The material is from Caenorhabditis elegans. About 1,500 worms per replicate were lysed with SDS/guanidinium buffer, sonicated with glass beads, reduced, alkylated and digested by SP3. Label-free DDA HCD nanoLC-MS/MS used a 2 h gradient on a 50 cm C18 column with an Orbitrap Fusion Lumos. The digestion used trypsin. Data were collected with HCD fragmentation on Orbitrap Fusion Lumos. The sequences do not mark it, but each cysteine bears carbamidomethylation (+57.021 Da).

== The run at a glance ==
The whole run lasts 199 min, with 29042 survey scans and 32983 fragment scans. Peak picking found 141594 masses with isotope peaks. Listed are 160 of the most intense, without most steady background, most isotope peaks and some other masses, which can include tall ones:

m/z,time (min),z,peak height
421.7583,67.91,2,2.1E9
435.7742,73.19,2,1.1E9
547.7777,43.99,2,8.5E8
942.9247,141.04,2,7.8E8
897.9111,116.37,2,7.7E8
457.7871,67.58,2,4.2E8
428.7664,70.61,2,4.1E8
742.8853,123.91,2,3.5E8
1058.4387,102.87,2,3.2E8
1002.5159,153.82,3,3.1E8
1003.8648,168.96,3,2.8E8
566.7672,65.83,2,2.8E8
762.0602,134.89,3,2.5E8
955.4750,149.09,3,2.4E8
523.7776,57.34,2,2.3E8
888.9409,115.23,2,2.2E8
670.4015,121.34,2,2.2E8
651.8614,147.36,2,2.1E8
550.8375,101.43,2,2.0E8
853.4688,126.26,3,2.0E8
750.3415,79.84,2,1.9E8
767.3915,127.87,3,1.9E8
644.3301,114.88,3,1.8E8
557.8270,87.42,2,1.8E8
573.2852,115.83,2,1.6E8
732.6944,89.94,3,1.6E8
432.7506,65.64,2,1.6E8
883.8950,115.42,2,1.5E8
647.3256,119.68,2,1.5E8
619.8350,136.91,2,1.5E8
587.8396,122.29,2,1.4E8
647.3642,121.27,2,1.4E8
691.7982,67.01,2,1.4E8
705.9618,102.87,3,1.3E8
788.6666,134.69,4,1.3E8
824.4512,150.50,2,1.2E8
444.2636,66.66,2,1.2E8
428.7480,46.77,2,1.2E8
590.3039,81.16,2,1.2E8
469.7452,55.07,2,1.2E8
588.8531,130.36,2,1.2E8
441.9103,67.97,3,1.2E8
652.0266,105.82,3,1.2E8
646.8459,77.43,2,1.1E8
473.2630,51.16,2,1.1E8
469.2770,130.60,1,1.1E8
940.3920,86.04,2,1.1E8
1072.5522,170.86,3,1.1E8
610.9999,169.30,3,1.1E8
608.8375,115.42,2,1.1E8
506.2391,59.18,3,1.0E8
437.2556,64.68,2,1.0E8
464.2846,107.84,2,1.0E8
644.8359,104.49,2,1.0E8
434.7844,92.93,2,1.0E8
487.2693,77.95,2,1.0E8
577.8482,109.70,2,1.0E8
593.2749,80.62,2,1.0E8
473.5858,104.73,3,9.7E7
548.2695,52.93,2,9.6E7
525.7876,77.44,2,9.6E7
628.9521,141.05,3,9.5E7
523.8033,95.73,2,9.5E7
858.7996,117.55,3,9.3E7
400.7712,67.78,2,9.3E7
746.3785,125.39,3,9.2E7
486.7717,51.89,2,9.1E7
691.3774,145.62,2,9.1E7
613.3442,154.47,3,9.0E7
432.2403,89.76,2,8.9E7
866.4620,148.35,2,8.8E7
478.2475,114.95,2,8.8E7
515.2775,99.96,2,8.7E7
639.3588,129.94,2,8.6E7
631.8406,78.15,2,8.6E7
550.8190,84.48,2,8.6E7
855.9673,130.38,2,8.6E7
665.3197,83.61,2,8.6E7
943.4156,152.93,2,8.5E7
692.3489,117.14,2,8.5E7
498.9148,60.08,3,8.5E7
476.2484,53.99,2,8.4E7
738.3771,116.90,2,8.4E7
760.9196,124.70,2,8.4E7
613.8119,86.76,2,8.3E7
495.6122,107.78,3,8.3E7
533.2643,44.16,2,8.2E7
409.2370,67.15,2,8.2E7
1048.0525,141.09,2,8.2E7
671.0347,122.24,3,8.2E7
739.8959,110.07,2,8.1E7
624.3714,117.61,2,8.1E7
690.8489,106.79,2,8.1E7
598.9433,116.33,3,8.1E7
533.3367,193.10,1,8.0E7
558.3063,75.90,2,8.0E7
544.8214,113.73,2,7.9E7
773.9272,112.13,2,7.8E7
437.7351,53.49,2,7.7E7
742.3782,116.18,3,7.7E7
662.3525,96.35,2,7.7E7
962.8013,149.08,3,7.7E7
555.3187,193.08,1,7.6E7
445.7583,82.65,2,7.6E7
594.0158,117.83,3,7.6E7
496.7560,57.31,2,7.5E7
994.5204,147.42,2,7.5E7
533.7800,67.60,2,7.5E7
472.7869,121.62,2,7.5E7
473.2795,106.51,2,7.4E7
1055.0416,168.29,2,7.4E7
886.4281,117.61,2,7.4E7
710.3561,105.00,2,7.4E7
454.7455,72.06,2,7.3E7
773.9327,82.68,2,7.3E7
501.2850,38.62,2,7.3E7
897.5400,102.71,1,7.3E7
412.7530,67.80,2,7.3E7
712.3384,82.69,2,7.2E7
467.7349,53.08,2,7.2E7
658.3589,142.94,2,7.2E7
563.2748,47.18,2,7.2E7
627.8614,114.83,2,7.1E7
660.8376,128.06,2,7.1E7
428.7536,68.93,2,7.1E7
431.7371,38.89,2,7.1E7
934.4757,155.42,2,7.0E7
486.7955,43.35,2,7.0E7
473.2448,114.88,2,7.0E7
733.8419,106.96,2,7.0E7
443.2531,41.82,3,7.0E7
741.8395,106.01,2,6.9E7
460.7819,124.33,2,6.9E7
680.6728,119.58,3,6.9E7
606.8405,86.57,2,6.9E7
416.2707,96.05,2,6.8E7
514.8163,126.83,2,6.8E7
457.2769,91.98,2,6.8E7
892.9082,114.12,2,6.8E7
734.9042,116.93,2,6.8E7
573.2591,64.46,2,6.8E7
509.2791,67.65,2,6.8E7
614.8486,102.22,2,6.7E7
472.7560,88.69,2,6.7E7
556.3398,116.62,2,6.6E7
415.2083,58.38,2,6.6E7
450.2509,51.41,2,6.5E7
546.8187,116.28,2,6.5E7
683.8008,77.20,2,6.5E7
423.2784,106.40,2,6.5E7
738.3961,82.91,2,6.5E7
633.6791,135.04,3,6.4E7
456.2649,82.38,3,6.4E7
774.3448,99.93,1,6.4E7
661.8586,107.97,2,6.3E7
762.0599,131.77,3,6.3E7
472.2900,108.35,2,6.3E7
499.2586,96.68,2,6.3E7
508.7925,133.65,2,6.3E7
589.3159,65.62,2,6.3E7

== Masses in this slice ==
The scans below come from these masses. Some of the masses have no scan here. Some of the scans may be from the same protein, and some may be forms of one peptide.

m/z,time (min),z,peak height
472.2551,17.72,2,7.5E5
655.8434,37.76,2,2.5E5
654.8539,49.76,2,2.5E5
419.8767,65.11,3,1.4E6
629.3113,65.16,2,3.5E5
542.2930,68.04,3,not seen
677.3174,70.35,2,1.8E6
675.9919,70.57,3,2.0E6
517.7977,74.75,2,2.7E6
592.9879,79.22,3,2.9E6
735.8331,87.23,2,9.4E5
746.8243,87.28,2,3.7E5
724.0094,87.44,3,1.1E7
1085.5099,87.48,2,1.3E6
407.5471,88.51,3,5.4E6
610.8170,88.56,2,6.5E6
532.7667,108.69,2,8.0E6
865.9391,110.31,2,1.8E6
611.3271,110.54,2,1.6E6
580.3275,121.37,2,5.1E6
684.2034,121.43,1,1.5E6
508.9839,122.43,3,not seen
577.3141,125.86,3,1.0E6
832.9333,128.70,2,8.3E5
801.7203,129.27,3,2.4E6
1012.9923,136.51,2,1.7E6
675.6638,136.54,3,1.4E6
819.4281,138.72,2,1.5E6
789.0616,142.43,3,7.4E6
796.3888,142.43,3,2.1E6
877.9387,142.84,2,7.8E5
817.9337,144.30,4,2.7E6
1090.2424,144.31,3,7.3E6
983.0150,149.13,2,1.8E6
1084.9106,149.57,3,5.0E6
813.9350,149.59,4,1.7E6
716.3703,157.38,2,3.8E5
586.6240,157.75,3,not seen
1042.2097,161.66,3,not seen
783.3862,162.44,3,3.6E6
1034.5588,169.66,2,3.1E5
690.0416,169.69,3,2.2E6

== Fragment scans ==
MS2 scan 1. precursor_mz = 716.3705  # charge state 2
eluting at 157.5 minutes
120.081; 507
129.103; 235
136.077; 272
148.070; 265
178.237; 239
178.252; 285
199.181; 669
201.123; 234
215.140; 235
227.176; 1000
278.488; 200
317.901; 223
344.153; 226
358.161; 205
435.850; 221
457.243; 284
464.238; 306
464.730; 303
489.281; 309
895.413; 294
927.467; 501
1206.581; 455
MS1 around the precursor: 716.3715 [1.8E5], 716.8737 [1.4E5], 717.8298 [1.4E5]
What each peak is: 927.467: y8, 464.238: y8++, 227.176: b2, 129.103: y1-H2O, 199.181: a2, 120.081: imm(F)
Candidates, best first: {"IIFMPDPGDWLK": "55%"}

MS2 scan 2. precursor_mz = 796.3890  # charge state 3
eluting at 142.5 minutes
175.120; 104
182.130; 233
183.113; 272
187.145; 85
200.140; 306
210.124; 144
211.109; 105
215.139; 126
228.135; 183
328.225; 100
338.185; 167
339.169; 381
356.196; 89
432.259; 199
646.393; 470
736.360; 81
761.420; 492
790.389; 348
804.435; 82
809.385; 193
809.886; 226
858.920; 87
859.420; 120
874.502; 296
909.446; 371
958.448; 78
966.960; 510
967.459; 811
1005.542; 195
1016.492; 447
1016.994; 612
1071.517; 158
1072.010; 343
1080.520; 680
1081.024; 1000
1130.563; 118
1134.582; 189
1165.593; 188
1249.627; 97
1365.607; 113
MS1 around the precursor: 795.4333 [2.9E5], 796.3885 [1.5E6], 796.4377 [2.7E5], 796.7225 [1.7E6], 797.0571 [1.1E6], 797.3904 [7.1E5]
What each peak is: 175.120: y1, 432.259: y4, 646.393: y6, 761.420: y7, 874.502: y8, 1005.542: y9, 1134.582: y10, 809.385: y14++, 858.920: y15++, 909.446: y16++, 966.960: y17++, 1016.492: y18++, 1080.520: y19++, 228.135: b2, 356.196: b3, 958.448: y17-NH3++, 1071.517: y19-H2O++, 1072.010: y19-NH3++, 210.124: b2-H2O, 211.109: b2-NH3, 338.185: b3-H2O, 339.169: b3-NH3, 1365.607: b12-NH3, 200.140: a2, 790.389: prec-H2O+++, 187.145: int(TI-CO), 215.139: int(TI), 809.886: y14++ isotope, 859.420: y15++ isotope, 967.459: y17++ isotope, 1016.994: y18++ isotope, 1081.024: y19++ isotope
Candidates, best first: {"QVQVDTVFAQDEMIDTIGVTR and a sodium ion in place of a proton (+21.982 Da), position not fixed by the fragments": "90%"}

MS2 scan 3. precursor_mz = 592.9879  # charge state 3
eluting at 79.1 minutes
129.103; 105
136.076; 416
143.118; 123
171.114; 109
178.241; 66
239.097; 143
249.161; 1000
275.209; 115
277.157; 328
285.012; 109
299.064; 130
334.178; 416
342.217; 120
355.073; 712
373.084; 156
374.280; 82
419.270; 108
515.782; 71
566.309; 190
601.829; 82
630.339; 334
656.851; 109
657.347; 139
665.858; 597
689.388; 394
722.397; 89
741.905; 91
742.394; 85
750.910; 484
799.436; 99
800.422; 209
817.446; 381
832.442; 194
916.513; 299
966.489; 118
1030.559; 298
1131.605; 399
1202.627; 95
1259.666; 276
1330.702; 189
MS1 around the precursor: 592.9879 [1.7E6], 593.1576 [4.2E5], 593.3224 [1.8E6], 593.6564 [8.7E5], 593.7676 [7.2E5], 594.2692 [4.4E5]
What each peak is: 275.209: y2, 374.280: y3, 689.388: y6, 817.446: y7, 916.513: y8, 1030.559: y9, 515.782: y9++, 1131.605: y10, 566.309: y10++, 601.829: y11++, 1259.666: y12, 630.339: y12++, 1330.702: y13, 665.858: y13++, 722.397: y14++, 750.910: y15++, 832.442: y16++, 277.157: b2, 334.178: b3, 129.103: y1-H2O, 799.436: y7-H2O, 800.422: y7-NH3, 656.851: y13-H2O++, 657.347: y13-NH3++, 741.905: y15-H2O++, 742.394: y15-NH3++, 249.161: a2, 143.118: int(GI-CO), 171.114: int(GI), 136.076: imm(Y)
Candidates, best first: {"LYGIAGATNVQGEEVKK": "99%"}

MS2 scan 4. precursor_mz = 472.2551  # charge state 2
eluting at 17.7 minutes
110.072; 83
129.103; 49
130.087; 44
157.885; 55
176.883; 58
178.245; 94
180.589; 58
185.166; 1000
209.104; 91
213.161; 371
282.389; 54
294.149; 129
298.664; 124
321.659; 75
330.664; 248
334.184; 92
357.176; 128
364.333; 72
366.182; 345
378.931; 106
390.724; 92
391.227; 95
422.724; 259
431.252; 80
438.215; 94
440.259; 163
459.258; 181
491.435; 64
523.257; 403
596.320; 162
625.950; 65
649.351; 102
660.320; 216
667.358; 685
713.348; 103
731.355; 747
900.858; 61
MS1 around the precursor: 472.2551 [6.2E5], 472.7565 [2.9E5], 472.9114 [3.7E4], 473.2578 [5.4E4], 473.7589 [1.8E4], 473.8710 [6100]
What each peak is: 294.149: y2, 523.257: y4, 660.320: y5, 330.664: y5++, 731.355: y6, 366.182: y6++, 422.724: y7++, 213.161: b2, 129.103: y1-H2O, 130.087: y1-NH3, 459.258: y4-CH4SO, 596.320: y5-CH4SO, 298.664: y5-CH4SO++, 321.659: y5-H2O++, 667.358: y6-CH4SO, 713.348: y6-H2O, 334.184: y6-CH4SO++, 357.176: y6-H2O++, 390.724: y7-CH4SO++, 185.166: a2, 440.259: prec-CH4SO++, 209.104: int(AH), 438.215: int(AHTQ), 110.072: imm(H)
Candidates, best first: {"VIAHTQM[Oxidation]K": "99%"}

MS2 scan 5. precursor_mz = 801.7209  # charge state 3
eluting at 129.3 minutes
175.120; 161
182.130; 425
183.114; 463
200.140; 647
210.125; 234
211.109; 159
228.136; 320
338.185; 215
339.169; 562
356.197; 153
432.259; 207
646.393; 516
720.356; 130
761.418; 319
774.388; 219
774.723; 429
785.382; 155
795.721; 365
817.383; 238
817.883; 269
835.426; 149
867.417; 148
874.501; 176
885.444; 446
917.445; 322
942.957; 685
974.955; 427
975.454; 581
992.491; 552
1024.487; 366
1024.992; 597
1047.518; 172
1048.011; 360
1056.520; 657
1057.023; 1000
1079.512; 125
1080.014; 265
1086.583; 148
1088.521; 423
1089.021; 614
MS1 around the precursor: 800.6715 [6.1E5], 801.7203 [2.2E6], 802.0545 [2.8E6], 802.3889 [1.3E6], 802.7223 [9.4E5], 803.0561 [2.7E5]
Against scan 2, this peptide measures about 16.00 Da heavier. Recurring here: scan 2's b2, b3, y1, y4, y6, y7 and y8. Moved by the same mass, divided by the ion's charge: that scan's y14++ to 817.383, y16++ to 917.445, y17++ to 974.955, y18++ to 1024.487, y19++ to 1088.521.
What each peak is: 175.120: y1, 432.259: y4, 646.393: y6, 761.418: y7, 874.501: y8, 817.383: y14++, 917.445: y16++, 974.955: y17++, 1024.487: y18++, 1088.521: y19++, 228.136: b2, 356.197: b3, 1086.583: y10-CH4SO, 785.382: y14-CH4SO++, 885.444: y16-CH4SO++, 942.957: y17-CH4SO++, 992.491: y18-CH4SO++, 1056.520: y19-CH4SO++, 1079.512: y19-H2O++, 1080.014: y19-NH3++, 210.125: b2-H2O, 211.109: b2-NH3, 338.185: b3-H2O, 339.169: b3-NH3, 200.140: a2, 795.721: prec-H2O+++, 817.883: y14++ isotope, 975.454: y17++ isotope, 1024.992: y18++ isotope, 1057.023: y19-CH4SO++ isotope, 1089.021: y19++ isotope
Candidates, best first: {"QVQVDTVFAQDEM[Oxidation]IDTIGVTR and a sodium ion in place of a proton (+21.982 Da), position not fixed by the fragments": "90%"}

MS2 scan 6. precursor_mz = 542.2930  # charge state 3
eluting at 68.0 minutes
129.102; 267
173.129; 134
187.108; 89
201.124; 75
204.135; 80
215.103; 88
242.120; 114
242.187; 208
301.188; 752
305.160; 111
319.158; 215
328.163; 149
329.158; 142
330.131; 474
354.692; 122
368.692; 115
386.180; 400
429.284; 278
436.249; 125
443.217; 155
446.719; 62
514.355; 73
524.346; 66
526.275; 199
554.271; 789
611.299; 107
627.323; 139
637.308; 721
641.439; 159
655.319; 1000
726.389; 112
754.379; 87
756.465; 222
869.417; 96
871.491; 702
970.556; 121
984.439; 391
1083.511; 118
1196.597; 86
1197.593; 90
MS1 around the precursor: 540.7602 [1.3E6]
What each peak is: 204.135: y2, 301.188: y3, 429.284: y4, 641.439: y6, 756.465: y7, 871.491: y8, 436.249: y8++, 970.556: y9, 329.158: b3, 386.180: b4, 242.120: b5++, 554.271: b6, 655.319: b7, 328.163: b7++, 869.417: b9, 984.439: b10, 1083.511: b11, 1196.597: b12, 129.102: y1-H2O, 187.108: y2-NH3, 637.308: b7-H2O, 319.158: b7-H2O++, 368.692: b8-H2O++, 526.275: a6, 627.323: a7, 173.129: int(TV-CO), 201.124: int(TV), 215.103: int(VD), 242.187: int(LK), 330.131: int(VDD), 443.217: int(DDVL), 1197.593: b12 isotope
Candidates, best first: {"RGDGPATVDDVLKPGK": "99%"}

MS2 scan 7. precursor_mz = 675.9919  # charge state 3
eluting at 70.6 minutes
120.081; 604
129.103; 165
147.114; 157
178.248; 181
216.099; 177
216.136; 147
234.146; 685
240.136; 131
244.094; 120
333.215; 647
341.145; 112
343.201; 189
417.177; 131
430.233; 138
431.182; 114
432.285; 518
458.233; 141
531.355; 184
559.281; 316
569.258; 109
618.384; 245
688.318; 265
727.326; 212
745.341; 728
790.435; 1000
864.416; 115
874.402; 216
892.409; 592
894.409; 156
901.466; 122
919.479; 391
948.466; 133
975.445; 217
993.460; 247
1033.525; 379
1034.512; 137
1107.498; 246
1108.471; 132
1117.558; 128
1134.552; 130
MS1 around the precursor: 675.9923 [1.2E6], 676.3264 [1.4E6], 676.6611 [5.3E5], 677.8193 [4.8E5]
What each peak is: 147.114: y1, 234.146: y2, 333.215: y3, 432.285: y4, 531.355: y5, 618.384: y6, 790.435: y8, 919.479: y9, 1033.525: y10, 430.233: b4, 559.281: b5, 688.318: b6, 745.341: b7, 892.409: b8, 993.460: b9, 1107.498: b10, 129.103: y1-H2O, 216.136: y2-H2O, 901.466: y9-H2O, 240.136: b2-H2O, 727.326: b7-H2O, 874.402: b8-H2O, 975.445: b9-H2O, 864.416: a8, 216.099: int(TN), 244.094: int(NE), 343.201: int(GSVV), 431.182: int(ETAE), 120.081: imm(F)
Candidates, best first: {"KETAEEGFTNEDGSVVVSK": "99%"}

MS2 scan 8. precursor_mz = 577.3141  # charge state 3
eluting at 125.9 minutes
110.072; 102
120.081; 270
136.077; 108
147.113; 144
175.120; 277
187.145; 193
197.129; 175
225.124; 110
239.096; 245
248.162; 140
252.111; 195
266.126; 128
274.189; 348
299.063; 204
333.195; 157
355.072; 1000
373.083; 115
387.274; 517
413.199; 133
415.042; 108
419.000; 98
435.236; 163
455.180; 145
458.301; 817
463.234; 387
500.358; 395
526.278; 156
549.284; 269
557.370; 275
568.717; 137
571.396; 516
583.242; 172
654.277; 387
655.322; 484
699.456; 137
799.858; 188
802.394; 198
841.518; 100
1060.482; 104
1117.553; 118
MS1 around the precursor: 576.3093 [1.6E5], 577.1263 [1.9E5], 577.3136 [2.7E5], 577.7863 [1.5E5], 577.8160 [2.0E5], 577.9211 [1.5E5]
What each peak is: 147.113: y1, 248.162: y2, 458.301: y4, 557.370: y5, 841.518: y8, 266.126: b2, 413.199: b3, 526.278: b4, 655.322: b5, 802.394: b6, 1060.482: b9, 110.072: imm(H), 120.081: imm(F)
Candidates, best first: {"HQFLEFSGNLVPITK": "99%"}

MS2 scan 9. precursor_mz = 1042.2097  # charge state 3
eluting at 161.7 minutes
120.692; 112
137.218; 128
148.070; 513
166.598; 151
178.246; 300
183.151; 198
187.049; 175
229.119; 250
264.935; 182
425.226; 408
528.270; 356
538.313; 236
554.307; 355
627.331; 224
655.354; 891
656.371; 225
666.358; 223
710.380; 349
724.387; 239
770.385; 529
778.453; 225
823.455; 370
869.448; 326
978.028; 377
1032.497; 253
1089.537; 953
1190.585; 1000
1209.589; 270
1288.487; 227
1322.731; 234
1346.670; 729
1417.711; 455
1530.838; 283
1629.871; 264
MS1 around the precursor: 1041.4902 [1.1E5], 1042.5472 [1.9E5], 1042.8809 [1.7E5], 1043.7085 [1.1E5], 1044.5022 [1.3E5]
What each peak is: 554.307: y5, 655.354: y6, 770.385: y7, 869.448: y8, 1032.497: y9, 1089.537: y10, 1190.585: y11, 1346.670: y13, 1417.711: y14, 1629.871: y16, 229.119: b2, 528.270: b5, 627.331: b6, 710.380: b7-H2O, 823.455: b8-H2O, 425.226: int(PPMV)
Candidates, best first: {"EVVEAVTIVETPPMVIAGVTGYVDTPQGPR": "90%"}

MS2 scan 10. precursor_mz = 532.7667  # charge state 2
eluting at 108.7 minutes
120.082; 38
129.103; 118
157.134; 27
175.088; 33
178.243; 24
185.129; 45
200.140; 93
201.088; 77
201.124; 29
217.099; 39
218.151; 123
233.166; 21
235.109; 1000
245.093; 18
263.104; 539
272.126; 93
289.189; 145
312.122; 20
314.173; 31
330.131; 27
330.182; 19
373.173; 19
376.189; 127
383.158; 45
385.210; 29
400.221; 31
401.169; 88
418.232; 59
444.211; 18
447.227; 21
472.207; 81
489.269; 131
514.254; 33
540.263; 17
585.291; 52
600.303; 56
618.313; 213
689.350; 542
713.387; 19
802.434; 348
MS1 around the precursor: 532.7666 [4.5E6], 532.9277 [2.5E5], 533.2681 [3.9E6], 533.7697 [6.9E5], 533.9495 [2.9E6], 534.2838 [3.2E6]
What each peak is: 218.151: y2, 289.189: y3, 418.232: y4, 489.269: y5, 618.313: y6, 689.350: y7, 802.434: y8, 263.104: b2, 376.189: b3, 447.227: b4, 200.140: y2-H2O, 201.124: y2-NH3, 400.221: y4-H2O, 600.303: y6-H2O, 245.093: b2-H2O, 235.109: a2, 157.134: int(LA-CO), 185.129: int(LA), 201.088: int(AE), 272.126: int(AEA), 312.122: int(EAE-H2O), 314.173: int(LAE), 330.131: int(EAE), 385.210: int(LAEA), 401.169: int(AEAE), 120.082: imm(F)
Candidates, best first: {"DFLAEAEAKA": "99%"}

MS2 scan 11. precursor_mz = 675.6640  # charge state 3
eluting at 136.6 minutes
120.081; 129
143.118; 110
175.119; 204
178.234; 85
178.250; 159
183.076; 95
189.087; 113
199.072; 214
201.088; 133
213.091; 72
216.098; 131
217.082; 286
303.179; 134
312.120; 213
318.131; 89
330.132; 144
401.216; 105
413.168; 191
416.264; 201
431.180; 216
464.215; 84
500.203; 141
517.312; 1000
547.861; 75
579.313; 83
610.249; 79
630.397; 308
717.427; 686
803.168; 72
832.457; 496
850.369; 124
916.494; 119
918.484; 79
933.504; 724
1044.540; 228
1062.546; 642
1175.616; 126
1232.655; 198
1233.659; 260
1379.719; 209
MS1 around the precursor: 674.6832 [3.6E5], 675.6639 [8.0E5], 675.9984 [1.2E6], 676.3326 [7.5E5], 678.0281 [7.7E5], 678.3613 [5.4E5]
What each peak is: 175.119: y1, 303.179: y2, 416.264: y3, 517.312: y4, 630.397: y5, 717.427: y6, 832.457: y7, 933.504: y8, 1062.546: y9, 1232.655: y11, 1379.719: y12, 201.088: b2, 330.132: b3, 431.180: b4, 850.369: b8, 1044.540: y9-H2O, 579.313: y10-H2O++, 183.076: b2-H2O, 312.120: b3-H2O, 413.168: b4-H2O, 500.203: b5-H2O, 189.087: int(TS), 199.072: int(SE-H2O), 216.098: int(SQ), 217.082: int(SE), 318.131: int(SET), 464.215: int(TSQF), 120.081: imm(F), 1233.659: y11 isotope
Candidates, best first: {"[Acetyl]-ASETSQFGIETDSITLQR": "99%"}

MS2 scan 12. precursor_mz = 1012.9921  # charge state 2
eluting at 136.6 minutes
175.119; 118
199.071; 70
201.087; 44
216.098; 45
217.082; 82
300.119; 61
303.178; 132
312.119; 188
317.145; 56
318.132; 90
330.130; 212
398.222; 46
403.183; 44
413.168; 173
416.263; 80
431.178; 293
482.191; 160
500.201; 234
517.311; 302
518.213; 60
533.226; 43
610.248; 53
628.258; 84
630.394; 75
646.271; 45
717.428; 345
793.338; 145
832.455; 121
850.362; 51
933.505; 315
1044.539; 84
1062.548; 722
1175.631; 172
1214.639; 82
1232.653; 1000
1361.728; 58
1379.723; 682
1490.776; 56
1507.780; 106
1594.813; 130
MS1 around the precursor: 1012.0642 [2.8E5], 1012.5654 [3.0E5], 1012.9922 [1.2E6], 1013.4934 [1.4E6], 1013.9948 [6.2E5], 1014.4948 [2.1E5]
Same neutral mass as scan 11, at another charge and at about the same time. The peaks in common include scan 11's y4, y5, y6, y7, y8, y9, y11 and y12.
What each peak is: 175.119: y1, 303.178: y2, 416.263: y3, 517.311: y4, 630.394: y5, 717.428: y6, 832.455: y7, 933.505: y8, 1062.548: y9, 1175.631: y10, 1232.653: y11, 1379.723: y12, 1507.780: y13, 1594.813: y14, 201.087: b2, 330.130: b3, 431.178: b4, 518.213: b5, 646.271: b6, 793.338: b7, 850.362: b8, 1044.539: y9-H2O, 1214.639: y11-H2O, 312.119: b3-H2O, 413.168: b4-H2O, 500.201: b5-H2O, 628.258: b6-H2O, 403.183: a4, 199.071: int(SE-H2O), 216.098: int(SQ), 217.082: int(SE), 300.119: int(SET-H2O), 317.145: int(TSQ), 318.132: int(SET)
Candidates, best first: {"[Acetyl]-ASETSQFGIETDSITLQR": "99%"}

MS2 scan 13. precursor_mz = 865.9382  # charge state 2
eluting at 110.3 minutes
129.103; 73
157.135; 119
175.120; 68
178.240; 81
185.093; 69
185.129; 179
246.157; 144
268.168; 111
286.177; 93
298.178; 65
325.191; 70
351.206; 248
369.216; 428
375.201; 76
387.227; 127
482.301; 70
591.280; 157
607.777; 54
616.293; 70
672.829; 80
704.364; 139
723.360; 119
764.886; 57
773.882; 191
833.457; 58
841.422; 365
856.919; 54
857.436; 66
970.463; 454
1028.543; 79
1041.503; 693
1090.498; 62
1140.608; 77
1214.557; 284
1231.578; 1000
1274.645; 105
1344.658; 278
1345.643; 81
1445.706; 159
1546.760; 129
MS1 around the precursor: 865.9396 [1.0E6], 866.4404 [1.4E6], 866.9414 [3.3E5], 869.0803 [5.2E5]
What each peak is: 175.120: y1, 246.157: y2, 375.201: y3, 591.280: y5, 704.364: y6, 841.422: y7, 970.463: y8, 1041.503: y9, 1231.578: y10, 616.293: y10++, 1344.658: y11, 672.829: y11++, 1445.706: y12, 723.360: y12++, 1546.760: y13, 773.882: y13++, 185.129: b2, 286.177: b3, 387.227: b4, 1140.608: b10, 1214.557: y10-NH3, 607.777: y10-NH3++, 764.886: y13-H2O++, 268.168: b3-H2O, 369.216: b4-H2O, 482.301: b5-H2O, 157.135: a2, 857.436: prec-NH3++
Candidates, best first: {"ALTTIW[Trp->Kynurenin]AEHLSEEAR": "90%"}

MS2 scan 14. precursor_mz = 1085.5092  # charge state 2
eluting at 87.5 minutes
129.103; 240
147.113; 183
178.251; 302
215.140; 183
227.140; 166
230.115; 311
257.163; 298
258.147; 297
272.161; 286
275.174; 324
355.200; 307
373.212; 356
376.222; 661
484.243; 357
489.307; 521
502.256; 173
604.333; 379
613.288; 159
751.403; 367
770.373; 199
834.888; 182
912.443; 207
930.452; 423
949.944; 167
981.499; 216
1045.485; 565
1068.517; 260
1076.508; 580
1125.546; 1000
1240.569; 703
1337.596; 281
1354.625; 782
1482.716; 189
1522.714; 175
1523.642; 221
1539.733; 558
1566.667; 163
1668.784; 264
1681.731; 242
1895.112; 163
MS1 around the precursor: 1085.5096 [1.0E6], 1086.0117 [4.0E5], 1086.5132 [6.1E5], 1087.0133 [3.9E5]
What each peak is: 147.113: y1, 275.174: y2, 376.222: y3, 489.307: y4, 604.333: y5, 751.403: y6, 981.499: y8, 1068.517: y9, 1125.546: y10, 1240.569: y11, 1354.625: y12, 1482.716: y13, 1539.733: y14, 770.373: y14++, 1668.784: y15, 834.888: y15++, 949.944: y17++, 272.161: b3, 373.212: b4, 502.256: b5, 930.452: b9, 1045.485: b10, 1681.731: b16, 129.103: y1-H2O, 257.163: y2-H2O, 258.147: y2-NH3, 1337.596: y12-NH3, 1522.714: y14-NH3, 355.200: b4-H2O, 484.243: b5-H2O, 613.288: b6-H2O, 912.443: b9-H2O, 1076.508: prec-H2O++, 215.140: int(LT), 230.115: int(TQ)
Candidates, best first: {"SALTEEGKNN[Deamidated]GSTEFDLTQK": "99%"}

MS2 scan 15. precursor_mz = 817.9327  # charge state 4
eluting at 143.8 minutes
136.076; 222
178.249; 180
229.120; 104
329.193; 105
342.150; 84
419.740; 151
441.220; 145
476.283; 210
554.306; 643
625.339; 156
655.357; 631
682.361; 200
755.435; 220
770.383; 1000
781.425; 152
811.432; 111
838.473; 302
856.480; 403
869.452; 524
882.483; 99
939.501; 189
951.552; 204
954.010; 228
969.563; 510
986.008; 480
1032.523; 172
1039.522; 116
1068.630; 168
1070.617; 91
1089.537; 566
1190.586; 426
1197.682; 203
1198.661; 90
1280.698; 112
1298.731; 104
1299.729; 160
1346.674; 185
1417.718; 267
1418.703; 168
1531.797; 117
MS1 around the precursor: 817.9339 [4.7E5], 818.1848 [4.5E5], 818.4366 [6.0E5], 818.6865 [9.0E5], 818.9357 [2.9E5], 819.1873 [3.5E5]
Compared with scan 9, this peptide measures about 144.09 Da heavier. Recurring here: that scan's y5, y6, y7, y8, y10, y11, y13 and y14.
What each peak is: 329.193: y3, 554.306: y5, 655.357: y6, 770.383: y7, 869.452: y8, 1032.523: y9, 1089.537: y10, 1190.586: y11, 1346.674: y13, 1417.718: y14, 986.008: y19++, 755.435: b7, 856.480: b8, 969.563: b9, 1068.630: b10, 1197.682: b11, 1298.731: b12, 954.010: y19-CH4SO++, 838.473: b8-H2O, 419.740: b8-H2O++, 951.552: b9-H2O, 476.283: b9-H2O++, 811.432: b15-H2O++, 229.120: int(EV), 342.150: int(PPM[Oxidation]), 441.220: int(PPM[Oxidation]V), 625.339: int(PPM[Oxidation]VIA), 136.076: imm(Y), 1299.729: b12 isotope
Candidates, best first: {"KEVVEAVTIVETPPM[Oxidation]VIAGVTGYVDTPQGPR": "99%"}

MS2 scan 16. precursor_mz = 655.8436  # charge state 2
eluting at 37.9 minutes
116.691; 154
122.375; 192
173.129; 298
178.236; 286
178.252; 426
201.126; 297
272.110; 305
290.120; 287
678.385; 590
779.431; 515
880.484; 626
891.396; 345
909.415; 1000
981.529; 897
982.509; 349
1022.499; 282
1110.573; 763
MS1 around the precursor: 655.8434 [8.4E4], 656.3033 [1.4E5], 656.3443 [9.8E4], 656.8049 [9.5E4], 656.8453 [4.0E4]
What each peak is: 678.385: y6, 779.431: y7, 880.484: y8, 981.529: y9, 1110.573: y10, 201.126: b2, 173.129: a2
Candidates, best first: {"VTETTTTTTVTR": "90%"}

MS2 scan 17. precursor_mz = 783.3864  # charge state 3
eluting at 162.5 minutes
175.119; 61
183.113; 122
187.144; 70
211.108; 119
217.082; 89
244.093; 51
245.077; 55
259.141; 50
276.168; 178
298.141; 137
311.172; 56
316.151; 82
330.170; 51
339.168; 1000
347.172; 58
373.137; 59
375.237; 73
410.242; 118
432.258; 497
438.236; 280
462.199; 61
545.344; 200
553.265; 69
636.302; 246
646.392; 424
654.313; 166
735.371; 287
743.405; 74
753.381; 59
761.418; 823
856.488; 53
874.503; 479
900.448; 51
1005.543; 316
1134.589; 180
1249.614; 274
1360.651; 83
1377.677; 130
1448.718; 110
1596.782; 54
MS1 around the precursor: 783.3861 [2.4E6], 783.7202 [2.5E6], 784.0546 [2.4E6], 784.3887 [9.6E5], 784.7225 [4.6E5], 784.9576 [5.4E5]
Compared with scan 2, the neutral mass is about 39.01 Da lighter. The peaks in common include scan 2's y1, y4, y6, y7, y8, y9 and y10.
What each peak is: 175.119: y1, 276.168: y2, 375.237: y3, 432.258: y4, 545.344: y5, 646.392: y6, 761.418: y7, 874.503: y8, 1005.543: y9, 1134.589: y10, 1249.614: y11, 1377.677: y12, 1448.718: y13, 211.108: b2, 339.168: b3, 438.236: b4, 553.265: b5, 654.313: b6, 753.381: b7, 900.448: b8, 259.141: y2-NH3, 743.405: y7-H2O, 856.488: y8-H2O, 1360.651: y12-NH3, 636.302: b6-H2O, 735.371: b7-H2O, 183.113: a2, 311.172: a3, 410.242: a4, 217.082: int(DT), 244.093: int(QD), 245.077: int(DE), 298.141: int(VDT-H2O), 316.151: int(VDT), 330.170: int(IDT), 347.172: int(FAQ), 373.137: int(QDE), 462.199: int(FAQD)
Candidates, best first: {"[Gln->pyro-Glu]-QVQVDTVFAQDEMIDTIGVTR": "99%"}

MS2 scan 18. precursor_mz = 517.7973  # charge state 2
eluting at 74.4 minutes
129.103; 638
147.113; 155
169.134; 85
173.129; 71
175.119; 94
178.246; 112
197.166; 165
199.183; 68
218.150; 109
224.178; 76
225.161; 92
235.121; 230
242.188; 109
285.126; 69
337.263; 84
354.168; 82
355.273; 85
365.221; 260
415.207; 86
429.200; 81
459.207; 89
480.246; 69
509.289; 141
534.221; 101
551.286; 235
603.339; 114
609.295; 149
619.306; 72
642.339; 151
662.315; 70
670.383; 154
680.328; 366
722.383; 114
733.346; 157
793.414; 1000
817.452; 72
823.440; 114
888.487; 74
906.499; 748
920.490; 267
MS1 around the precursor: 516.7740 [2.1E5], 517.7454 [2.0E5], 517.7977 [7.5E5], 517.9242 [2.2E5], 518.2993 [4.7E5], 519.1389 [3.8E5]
What each peak is: 147.113: y1, 218.150: y2, 365.221: y3, 480.246: y4, 551.286: y5, 680.328: y6, 793.414: y7, 906.499: y8, 242.188: b2, 355.273: b3, 670.383: b6, 817.452: b7, 888.487: b8, 129.103: y1-H2O, 662.315: y6-H2O, 224.178: b2-H2O, 225.161: b2-NH3, 337.263: b3-H2O, 509.289: prec-NH3++, 429.200: int(IEAD)
Candidates, best first: {"KLIEADFAK": "99%"}

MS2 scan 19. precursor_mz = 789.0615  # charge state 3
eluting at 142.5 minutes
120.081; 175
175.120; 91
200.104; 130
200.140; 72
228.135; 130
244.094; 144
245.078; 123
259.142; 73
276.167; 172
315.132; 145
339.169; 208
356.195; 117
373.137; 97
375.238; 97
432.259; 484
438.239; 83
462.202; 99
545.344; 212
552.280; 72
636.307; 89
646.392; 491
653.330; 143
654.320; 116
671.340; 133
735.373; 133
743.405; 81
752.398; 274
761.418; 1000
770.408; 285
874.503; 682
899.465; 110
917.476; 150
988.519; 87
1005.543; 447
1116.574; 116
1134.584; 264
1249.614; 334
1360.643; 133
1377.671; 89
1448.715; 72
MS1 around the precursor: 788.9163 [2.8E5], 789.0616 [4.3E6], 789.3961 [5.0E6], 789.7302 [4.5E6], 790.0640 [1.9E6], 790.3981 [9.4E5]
Compared with scan 17, the neutral mass is about 17.03 Da heavier. Shared peaks include scan 17's y6, y7, y8, y9, y10, y11, y12 and y13. Moved by the same mass: that scan's b2 to 228.135, b3 to 356.195, b6 to 671.340, b7 to 770.408, b8 to 917.476.
What each peak is: 175.120: y1, 276.167: y2, 375.238: y3, 432.259: y4, 545.344: y5, 646.392: y6, 761.418: y7, 874.503: y8, 1005.543: y9, 1134.584: y10, 1249.614: y11, 1377.671: y12, 1448.715: y13, 228.135: b2, 356.195: b3, 671.340: b6, 770.408: b7, 917.476: b8, 988.519: b9, 1116.574: b10, 1360.643: b12, 259.142: y2-NH3, 743.405: y7-H2O, 339.169: b3-NH3, 438.239: b4-NH3, 552.280: b5-H2O, 653.330: b6-H2O, 654.320: b6-NH3, 752.398: b7-H2O, 899.465: b8-H2O, 200.140: a2, 200.104: int(AQ), 244.094: int(QD), 245.078: int(DE), 315.132: int(AQD), 373.137: int(QDE), 462.202: int(FAQD), 120.081: imm(F)
Candidates, best first: {"QVQVDTVFAQDEMIDTIGVTR": "99%"}

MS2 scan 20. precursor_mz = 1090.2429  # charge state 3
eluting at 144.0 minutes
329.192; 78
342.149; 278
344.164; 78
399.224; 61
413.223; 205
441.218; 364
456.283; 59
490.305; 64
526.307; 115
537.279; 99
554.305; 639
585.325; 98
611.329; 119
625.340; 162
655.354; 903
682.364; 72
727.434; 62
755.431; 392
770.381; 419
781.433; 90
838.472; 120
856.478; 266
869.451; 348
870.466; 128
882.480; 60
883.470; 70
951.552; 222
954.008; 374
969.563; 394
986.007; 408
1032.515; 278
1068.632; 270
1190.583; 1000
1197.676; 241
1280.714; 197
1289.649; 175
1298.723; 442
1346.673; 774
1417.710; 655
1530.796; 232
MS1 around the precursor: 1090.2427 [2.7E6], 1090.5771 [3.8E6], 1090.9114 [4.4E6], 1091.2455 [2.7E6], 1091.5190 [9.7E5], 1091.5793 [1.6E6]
The same neutral mass as scan 15, in a different charge state and at about the same time. The peaks in common include scan 15's y6, y7, y8, y9, y11, y13, y14 and y19++.
What each peak is: 329.192: y3, 554.305: y5, 655.354: y6, 770.381: y7, 869.451: y8, 1032.515: y9, 1190.583: y11, 1289.649: y12, 1346.673: y13, 1417.710: y14, 1530.796: y15, 986.007: y19++, 456.283: b4, 585.325: b5, 755.431: b7, 856.478: b8, 969.563: b9, 1068.632: b10, 1197.676: b11, 1298.723: b12, 537.279: y5-NH3, 954.008: y19-CH4SO++, 838.472: b8-H2O, 951.552: b9-H2O, 526.307: b10-NH3++, 1280.714: b12-H2O, 727.434: a7, 342.149: int(PPM[Oxidation]), 344.164: int(PM[Oxidation]V), 399.224: int(VVEA), 441.218: int(PPM[Oxidation]V), 625.340: int(PPM[Oxidation]VIA)
Candidates, best first: {"KEVVEAVTIVETPPM[Oxidation]VIAGVTGYVDTPQGPR": "99%"}

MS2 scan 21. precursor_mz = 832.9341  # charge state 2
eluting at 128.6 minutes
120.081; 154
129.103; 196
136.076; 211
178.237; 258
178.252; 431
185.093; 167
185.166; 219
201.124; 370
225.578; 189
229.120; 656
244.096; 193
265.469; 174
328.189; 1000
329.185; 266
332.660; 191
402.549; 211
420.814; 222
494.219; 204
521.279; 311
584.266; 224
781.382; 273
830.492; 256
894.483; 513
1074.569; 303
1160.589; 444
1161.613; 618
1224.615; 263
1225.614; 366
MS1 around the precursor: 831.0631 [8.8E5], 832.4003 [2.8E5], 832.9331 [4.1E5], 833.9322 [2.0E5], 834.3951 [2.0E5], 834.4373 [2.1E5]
What each peak is: 521.279: y4, 894.483: y7, 1224.615: y10, 229.120: b2, 328.189: b3, 129.103: y1-H2O, 830.492: y7-CH4SO, 201.124: a2, 1225.614: y10 isotope
Candidates, best first: {"LDVLSNELM[Oxidation]INM[Oxidation]LK": "90%"}

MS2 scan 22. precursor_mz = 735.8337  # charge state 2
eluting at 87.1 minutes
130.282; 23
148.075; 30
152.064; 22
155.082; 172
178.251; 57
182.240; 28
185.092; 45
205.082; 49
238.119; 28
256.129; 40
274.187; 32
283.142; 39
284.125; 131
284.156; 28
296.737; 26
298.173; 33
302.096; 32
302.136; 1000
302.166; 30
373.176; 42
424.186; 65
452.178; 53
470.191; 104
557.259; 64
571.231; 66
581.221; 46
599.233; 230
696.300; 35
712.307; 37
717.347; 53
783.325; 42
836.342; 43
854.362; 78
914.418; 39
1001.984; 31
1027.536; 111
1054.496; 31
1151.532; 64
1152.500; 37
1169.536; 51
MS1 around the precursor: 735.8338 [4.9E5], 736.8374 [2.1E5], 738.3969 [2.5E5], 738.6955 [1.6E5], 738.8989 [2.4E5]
What each peak is: 205.082: y2, 302.136: y3, 373.176: y4, 557.259: y6, 914.418: b9, 1169.536: b12, 284.125: y3-H2O, 854.362: y9-H2O, 185.092: b2-H2O, 298.173: b3-H2O, 1151.532: b12-H2O, 155.082: int(PG), 238.119: int(PSA-H2O), 256.129: int(PSA), 470.191: int(PGEGE), 599.233: int(PGEGEE)
Candidates, best first: {"TTLPGEGEEPSAPGE": "90%"}

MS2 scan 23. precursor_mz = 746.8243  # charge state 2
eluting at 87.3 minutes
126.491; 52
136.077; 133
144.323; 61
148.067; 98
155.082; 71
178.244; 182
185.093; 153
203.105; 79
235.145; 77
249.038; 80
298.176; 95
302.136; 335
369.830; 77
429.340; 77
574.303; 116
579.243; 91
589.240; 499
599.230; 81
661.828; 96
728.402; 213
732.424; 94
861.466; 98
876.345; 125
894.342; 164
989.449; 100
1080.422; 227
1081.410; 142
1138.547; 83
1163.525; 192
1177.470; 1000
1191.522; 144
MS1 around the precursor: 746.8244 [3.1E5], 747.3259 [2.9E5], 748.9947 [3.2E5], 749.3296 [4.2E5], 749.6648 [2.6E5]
What each peak is: 302.136: y3, 894.342: y9, 1080.422: y11, 1177.470: y12, 203.105: b2, 1191.522: b12, 876.345: y9-H2O, 185.093: b2-H2O, 298.176: b3-H2O, 1163.525: a12, 155.082: int(PG)
Candidates, best first: {"TTLPGEGEEPSAPGE, carrying a sodium ion in place of a proton (+21.982 Da) at an undetermined site": "40%"}

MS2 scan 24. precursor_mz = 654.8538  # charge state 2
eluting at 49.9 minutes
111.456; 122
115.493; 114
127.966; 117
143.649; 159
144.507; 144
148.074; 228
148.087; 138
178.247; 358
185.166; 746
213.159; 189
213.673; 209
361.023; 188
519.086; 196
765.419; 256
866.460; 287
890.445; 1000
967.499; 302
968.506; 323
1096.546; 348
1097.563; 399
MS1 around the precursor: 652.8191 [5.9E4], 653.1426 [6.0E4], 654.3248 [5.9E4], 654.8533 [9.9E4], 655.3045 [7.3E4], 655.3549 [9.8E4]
What each peak is: 765.419: y7, 866.460: y8, 967.499: y9, 1096.546: y10, 213.159: b2, 185.166: a2, 968.506: y9 isotope
Candidates, best first: {"VIETTTTTTVSR": "90%"}

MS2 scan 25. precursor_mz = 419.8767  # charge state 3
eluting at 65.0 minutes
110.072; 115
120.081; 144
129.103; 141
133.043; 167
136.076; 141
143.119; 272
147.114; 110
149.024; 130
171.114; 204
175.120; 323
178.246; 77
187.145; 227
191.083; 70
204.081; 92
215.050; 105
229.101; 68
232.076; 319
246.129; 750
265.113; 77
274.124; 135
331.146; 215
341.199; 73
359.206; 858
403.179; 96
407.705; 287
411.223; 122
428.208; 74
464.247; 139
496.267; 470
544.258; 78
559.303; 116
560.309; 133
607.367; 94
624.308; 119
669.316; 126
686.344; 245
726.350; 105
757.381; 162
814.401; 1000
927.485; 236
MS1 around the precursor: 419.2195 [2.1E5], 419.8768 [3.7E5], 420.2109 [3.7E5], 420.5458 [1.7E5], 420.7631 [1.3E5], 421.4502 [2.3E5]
What each peak is: 175.120: y1, 359.206: y3, 496.267: y4, 686.344: y5, 757.381: y6, 814.401: y7, 407.705: y7++, 927.485: y8, 464.247: y8++, 544.258: y9++, 171.114: b2, 331.146: b3, 341.199: y3-H2O, 669.316: y5-NH3, 143.119: a2, 204.081: int(AC-CO), 232.076: int(AC), 246.129: int(CI-CO), 274.124: int(CI), 110.072: imm(H), 133.043: imm(C(cam))
Candidates, best first: {"VACIGAW[Trp->Kynurenin]HPSR": "90%"}

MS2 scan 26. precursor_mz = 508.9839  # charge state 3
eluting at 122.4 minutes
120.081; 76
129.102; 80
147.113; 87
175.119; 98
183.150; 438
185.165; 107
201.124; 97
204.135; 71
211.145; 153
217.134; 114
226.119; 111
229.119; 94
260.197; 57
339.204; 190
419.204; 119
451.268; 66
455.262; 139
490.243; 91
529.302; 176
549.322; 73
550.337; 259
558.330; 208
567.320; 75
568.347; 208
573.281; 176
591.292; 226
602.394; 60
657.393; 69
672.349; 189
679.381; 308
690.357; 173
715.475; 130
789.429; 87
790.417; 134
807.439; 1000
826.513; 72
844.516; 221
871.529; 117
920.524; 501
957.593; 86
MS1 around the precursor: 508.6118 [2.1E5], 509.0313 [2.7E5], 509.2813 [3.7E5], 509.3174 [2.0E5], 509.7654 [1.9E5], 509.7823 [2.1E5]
What each peak is: 147.113: y1, 260.197: y2, 602.394: y5, 715.475: y6, 844.516: y7, 957.593: y8, 455.262: b4, 568.347: b5, 129.102: y1-H2O, 826.513: y7-H2O, 550.337: b5-H2O
Candidates, best first: {"KTPQILELQTILK": "99%"}

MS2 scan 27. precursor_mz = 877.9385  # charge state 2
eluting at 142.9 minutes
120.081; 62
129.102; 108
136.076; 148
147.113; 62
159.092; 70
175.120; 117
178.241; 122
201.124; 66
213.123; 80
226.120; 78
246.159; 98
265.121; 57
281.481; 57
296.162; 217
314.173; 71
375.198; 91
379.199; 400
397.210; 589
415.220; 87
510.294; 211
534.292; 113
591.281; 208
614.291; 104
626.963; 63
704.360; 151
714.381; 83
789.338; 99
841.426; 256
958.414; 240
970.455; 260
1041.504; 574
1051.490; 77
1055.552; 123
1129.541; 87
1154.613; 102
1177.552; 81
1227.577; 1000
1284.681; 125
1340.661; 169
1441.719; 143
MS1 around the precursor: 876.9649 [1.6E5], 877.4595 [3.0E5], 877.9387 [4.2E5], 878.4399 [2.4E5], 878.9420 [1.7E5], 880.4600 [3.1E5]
Relative to scan 13, the neutral mass is about 24.00 Da heavier. The peaks in common include scan 13's y1, y2, y3, y5, y6, y7, y8 and y9.
What each peak is: 175.120: y1, 246.159: y2, 375.198: y3, 591.281: y5, 704.360: y6, 841.426: y7, 970.455: y8, 1041.504: y9, 1227.577: y10, 614.291: y10++, 1340.661: y11, 1441.719: y12, 213.123: b2, 314.173: b3, 415.220: b4, 714.381: b6, 296.162: b3-H2O, 397.210: b4-H2O, 510.294: b5-H2O, 201.124: int(LS), 159.092: imm(W)
Candidates, best first: {"[Formyl]-ALTTIWAEHLSEEAR": "90%"}

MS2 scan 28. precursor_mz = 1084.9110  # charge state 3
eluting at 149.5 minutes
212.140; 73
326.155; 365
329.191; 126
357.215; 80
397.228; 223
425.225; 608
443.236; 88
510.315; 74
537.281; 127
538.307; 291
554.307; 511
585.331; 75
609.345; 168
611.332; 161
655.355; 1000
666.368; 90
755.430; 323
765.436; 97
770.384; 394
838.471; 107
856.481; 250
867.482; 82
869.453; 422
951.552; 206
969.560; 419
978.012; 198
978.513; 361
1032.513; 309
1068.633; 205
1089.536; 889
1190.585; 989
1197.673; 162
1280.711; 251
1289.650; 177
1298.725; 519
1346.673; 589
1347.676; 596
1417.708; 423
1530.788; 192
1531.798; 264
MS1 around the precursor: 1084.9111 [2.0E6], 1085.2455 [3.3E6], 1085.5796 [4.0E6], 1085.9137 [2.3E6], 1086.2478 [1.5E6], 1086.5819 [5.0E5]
Relative to scan 15, the neutral mass is about 15.99 Da lighter. The peaks in common include that scan's y6, y7, y8, y9, y10, y11, y13 and y14. Shifted by that mass, divided by the ion's charge: scan 15's y19++ to 978.012.
What each peak is: 329.191: y3, 554.307: y5, 655.355: y6, 770.384: y7, 869.453: y8, 1032.513: y9, 1089.536: y10, 1190.585: y11, 1289.650: y12, 1346.673: y13, 1417.708: y14, 1530.788: y15, 978.012: y19++, 357.215: b3, 585.331: b5, 755.430: b7, 856.481: b8, 969.560: b9, 1068.633: b10, 1197.673: b11, 1298.725: b12, 537.281: y5-NH3, 838.471: b8-H2O, 951.552: b9-H2O, 1280.711: b12-H2O, 326.155: int(PPM), 425.225: int(PPMV), 538.307: int(PPMVI), 609.345: int(PPMVIA), 978.513: y19++ isotope, 1347.676: y13 isotope, 1531.798: y15 isotope
Candidates, best first: {"KEVVEAVTIVETPPMVIAGVTGYVDTPQGPR": "99%"}

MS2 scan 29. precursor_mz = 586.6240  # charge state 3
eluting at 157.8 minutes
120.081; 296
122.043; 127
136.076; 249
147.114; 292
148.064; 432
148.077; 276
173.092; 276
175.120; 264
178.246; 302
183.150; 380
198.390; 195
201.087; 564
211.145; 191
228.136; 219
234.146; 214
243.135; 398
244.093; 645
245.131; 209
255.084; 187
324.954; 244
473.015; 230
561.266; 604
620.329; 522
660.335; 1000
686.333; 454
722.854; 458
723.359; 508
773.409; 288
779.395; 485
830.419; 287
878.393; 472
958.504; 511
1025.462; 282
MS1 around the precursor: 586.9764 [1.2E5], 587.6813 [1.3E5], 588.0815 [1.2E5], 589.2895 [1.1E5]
What each peak is: 147.114: y1, 234.146: y2, 620.329: y6, 722.854: y13++, 779.395: y14++, 201.087: b2, 878.393: b8, 1025.462: b9, 173.092: a2, 120.081: imm(F), 723.359: y13++ isotope
Candidates, best first: {"AEINEAVEFIESVASK with a sodium ion in place of a proton (+21.982 Da); the site is not settled": "40%"}

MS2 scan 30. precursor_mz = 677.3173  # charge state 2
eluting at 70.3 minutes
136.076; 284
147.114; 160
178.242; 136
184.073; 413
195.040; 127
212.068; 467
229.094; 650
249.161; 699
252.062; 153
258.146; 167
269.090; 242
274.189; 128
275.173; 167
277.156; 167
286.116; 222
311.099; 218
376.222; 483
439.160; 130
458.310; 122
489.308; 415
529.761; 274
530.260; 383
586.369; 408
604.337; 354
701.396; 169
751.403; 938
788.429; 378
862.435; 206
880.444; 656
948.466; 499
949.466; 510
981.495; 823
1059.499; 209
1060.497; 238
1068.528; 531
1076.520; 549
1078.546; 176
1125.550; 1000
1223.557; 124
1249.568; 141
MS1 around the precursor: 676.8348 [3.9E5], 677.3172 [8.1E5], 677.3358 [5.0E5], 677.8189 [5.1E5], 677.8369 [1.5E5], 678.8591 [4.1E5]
Against scan 14, the neutral mass is about 816.38 Da lighter. The peaks in common include scan 14's y2, y3, y4, y5, y6, y8, y9 and y10. Moved by the same mass: that scan's b10 to 229.094 (b2 here).
What each peak is: 147.114: y1, 275.173: y2, 376.222: y3, 489.308: y4, 604.337: y5, 751.403: y6, 880.444: y7, 981.495: y8, 1068.528: y9, 1125.550: y10, 229.094: b2, 286.116: b3, 258.146: y2-NH3, 862.435: y7-H2O, 212.068: b2-NH3, 269.090: b3-NH3
Candidates, best first: {"NNGSTEFDLTQK": "99%"}

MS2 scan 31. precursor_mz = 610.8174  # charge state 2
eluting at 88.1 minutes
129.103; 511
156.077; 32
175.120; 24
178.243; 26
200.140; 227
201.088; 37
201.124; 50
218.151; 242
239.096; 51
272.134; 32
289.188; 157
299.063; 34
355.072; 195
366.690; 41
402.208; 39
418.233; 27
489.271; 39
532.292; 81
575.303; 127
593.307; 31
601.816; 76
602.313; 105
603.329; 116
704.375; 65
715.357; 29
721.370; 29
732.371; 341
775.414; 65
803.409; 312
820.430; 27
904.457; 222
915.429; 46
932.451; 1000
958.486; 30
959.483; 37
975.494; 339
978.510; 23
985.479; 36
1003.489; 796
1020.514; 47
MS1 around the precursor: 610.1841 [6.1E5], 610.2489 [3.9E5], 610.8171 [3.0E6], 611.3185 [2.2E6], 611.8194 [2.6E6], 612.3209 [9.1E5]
Compared with scan 10, this peptide measures about 156.10 Da heavier. Shared peaks include that scan's y2, y3, y4 and y5. Moved by the same mass: that scan's b3 to 532.292 (b4 here), b4 to 603.329 (b5 here).
What each peak is: 218.151: y2, 289.188: y3, 418.233: y4, 489.271: y5, 272.134: b2, 532.292: b4, 603.329: b5, 732.371: b6, 366.690: b6++, 803.409: b7, 402.208: b7++, 932.451: b8, 1003.489: b9, 200.140: y2-H2O, 201.124: y2-NH3, 915.429: b8-NH3, 985.479: b9-H2O, 704.375: a6, 775.414: a7, 904.457: a8, 975.494: a9, 601.816: prec-H2O++, 602.313: prec-NH3++, 201.088: int(AE)
Candidates, best first: {"RDFLAEAEAKA": "99%"}

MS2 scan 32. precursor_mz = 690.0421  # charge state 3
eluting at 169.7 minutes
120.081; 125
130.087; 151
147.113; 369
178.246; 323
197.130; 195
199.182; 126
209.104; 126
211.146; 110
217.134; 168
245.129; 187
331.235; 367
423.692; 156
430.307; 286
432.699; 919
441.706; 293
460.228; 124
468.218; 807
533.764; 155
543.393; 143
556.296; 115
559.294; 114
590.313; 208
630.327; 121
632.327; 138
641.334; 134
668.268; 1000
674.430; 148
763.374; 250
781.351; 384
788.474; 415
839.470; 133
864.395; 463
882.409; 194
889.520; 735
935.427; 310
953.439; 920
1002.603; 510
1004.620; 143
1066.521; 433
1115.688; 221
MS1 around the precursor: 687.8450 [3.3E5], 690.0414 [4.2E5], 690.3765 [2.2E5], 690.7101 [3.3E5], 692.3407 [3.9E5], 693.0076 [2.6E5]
What each peak is: 147.113: y1, 331.235: y3, 430.307: y4, 543.393: y5, 674.430: y6, 788.474: y7, 889.520: y8, 1002.603: y9, 1115.688: y10, 209.104: b2, 668.268: b7, 781.351: b8, 882.409: b9, 441.706: b9++, 953.439: b10, 1066.521: b11, 533.764: b11++, 590.313: b12++, 763.374: b15++, 130.087: y1-NH3, 864.395: b9-H2O, 432.699: b9-H2O++, 935.427: b10-H2O, 468.218: b10-H2O++, 460.228: int(LTNM)
Candidates, best first: {"HADASGELTALLTNMLVAIK": "99%"}

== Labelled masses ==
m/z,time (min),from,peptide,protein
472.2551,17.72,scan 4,VIAHTQM[Oxidation]K,rpl-3
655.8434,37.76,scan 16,VTETTTTTTVTR,unc-44
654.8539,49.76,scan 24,VIETTTTTTVSR,unc-44
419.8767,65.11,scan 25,VACIGAW[Trp->Kynurenin]HPSR,rpl-3
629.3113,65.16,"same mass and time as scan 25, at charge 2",VACIGAW[Trp->Kynurenin]HPSR,rpl-3
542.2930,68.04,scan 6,RGDGPATVDDVLKPGK,fbp-1
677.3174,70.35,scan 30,NNGSTEFDLTQK,rpl-3
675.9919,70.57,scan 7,KETAEEGFTNEDGSVVVSK,unc-44
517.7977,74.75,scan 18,KLIEADFAK,rpl-3
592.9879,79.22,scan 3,LYGIAGATNVQGEEVKK,fbp-1
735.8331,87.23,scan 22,TTLPGEGEEPSAPGE,a variant or close relative of unc-44
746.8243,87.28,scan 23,TTLPGEGEEPSAPGE with a sodium ion in place of a proton (+21.982 Da) (unlocalised) (only a guess),"a variant or close relative of unc-44, if the peptide is right"
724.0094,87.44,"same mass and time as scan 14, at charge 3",SALTEEGKNN[Deamidated]GSTEFDLTQK,rpl-3
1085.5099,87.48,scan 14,SALTEEGKNN[Deamidated]GSTEFDLTQK,rpl-3
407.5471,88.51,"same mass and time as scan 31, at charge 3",RDFLAEAEAKA,rpl-3
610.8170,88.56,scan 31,RDFLAEAEAKA,rpl-3
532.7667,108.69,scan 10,DFLAEAEAKA,rpl-3
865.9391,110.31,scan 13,ALTTIW[Trp->Kynurenin]AEHLSEEAR,rpl-3
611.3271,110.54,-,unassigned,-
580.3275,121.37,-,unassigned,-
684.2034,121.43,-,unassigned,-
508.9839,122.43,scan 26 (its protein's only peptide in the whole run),KTPQILELQTILK,C47B2.2 (rests on one peptide)
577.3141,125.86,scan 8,HQFLEFSGNLVPITK,unc-44
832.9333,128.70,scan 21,LDVLSNELM[Oxidation]INM[Oxidation]LK,fbp-1
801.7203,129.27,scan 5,"QVQVDTVFAQDEM[Oxidation]IDTIGVTR plus a sodium ion in place of a proton (+21.982 Da), site not determined",rpl-3
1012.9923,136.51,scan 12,[Acetyl]-ASETSQFGIETDSITLQR,fbp-1
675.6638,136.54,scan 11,[Acetyl]-ASETSQFGIETDSITLQR,fbp-1
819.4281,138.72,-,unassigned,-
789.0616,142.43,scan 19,QVQVDTVFAQDEMIDTIGVTR,rpl-3
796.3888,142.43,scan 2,QVQVDTVFAQDEMIDTIGVTR + a sodium ion in place of a proton (+21.982 Da) (site open),rpl-3
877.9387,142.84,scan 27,[Formyl]-ALTTIWAEHLSEEAR,rpl-3
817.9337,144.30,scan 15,KEVVEAVTIVETPPM[Oxidation]VIAGVTGYVDTPQGPR,rpl-3
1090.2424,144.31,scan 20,KEVVEAVTIVETPPM[Oxidation]VIAGVTGYVDTPQGPR,rpl-3
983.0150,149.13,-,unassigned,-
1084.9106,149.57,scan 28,KEVVEAVTIVETPPMVIAGVTGYVDTPQGPR,rpl-3
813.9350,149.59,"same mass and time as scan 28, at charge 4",KEVVEAVTIVETPPMVIAGVTGYVDTPQGPR,rpl-3
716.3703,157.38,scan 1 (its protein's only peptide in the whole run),IIFMPDPGDWLK (uncertain),"wbp-2, if the peptide is right (rests on one peptide)"
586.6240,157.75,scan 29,AEINEAVEFIESVASK with a sodium ion in place of a proton (+21.982 Da); the site is not settled (only a guess),"Phosphatidylglycerophosphatase and protein-tyrosine phosphatase 1 (I2HA91), if the peptide is right"
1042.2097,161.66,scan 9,EVVEAVTIVETPPMVIAGVTGYVDTPQGPR,rpl-3
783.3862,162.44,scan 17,[Gln->pyro-Glu]-QVQVDTVFAQDEMIDTIGVTR,rpl-3
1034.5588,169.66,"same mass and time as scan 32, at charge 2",HADASGELTALLTNMLVAIK,fbp-1
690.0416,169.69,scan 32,HADASGELTALLTNMLVAIK,fbp-1

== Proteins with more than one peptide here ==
- Scans 2, 4, 5, 9, 10, 13, 14, 15, 17, 18, 19, 20, 25, 27, 28, 30 and 31: 11 peptides of Large ribosomal subunit protein uL3 (rpl-3, P50880). These scans cover residues 70-115, 144-152, 162-169, 204-224, 251-261, 290-309 and 391-401 of its 401 residues.
- Scans 3, 6, 11, 12, 21 and 32: 5 peptides of Fructose-1,6-bisphosphatase isozyme 2 (fbp-1, G5EBJ7). These scans cover residues 2-19, 28-47, 61-91 and 147-162 of its 341 residues.
- Scans 7, 8, 16, 22 and 24: 5 peptides of AO13 ankyrin (unc-44, Q17343) or of its close relatives. Scan 23 may belong here too.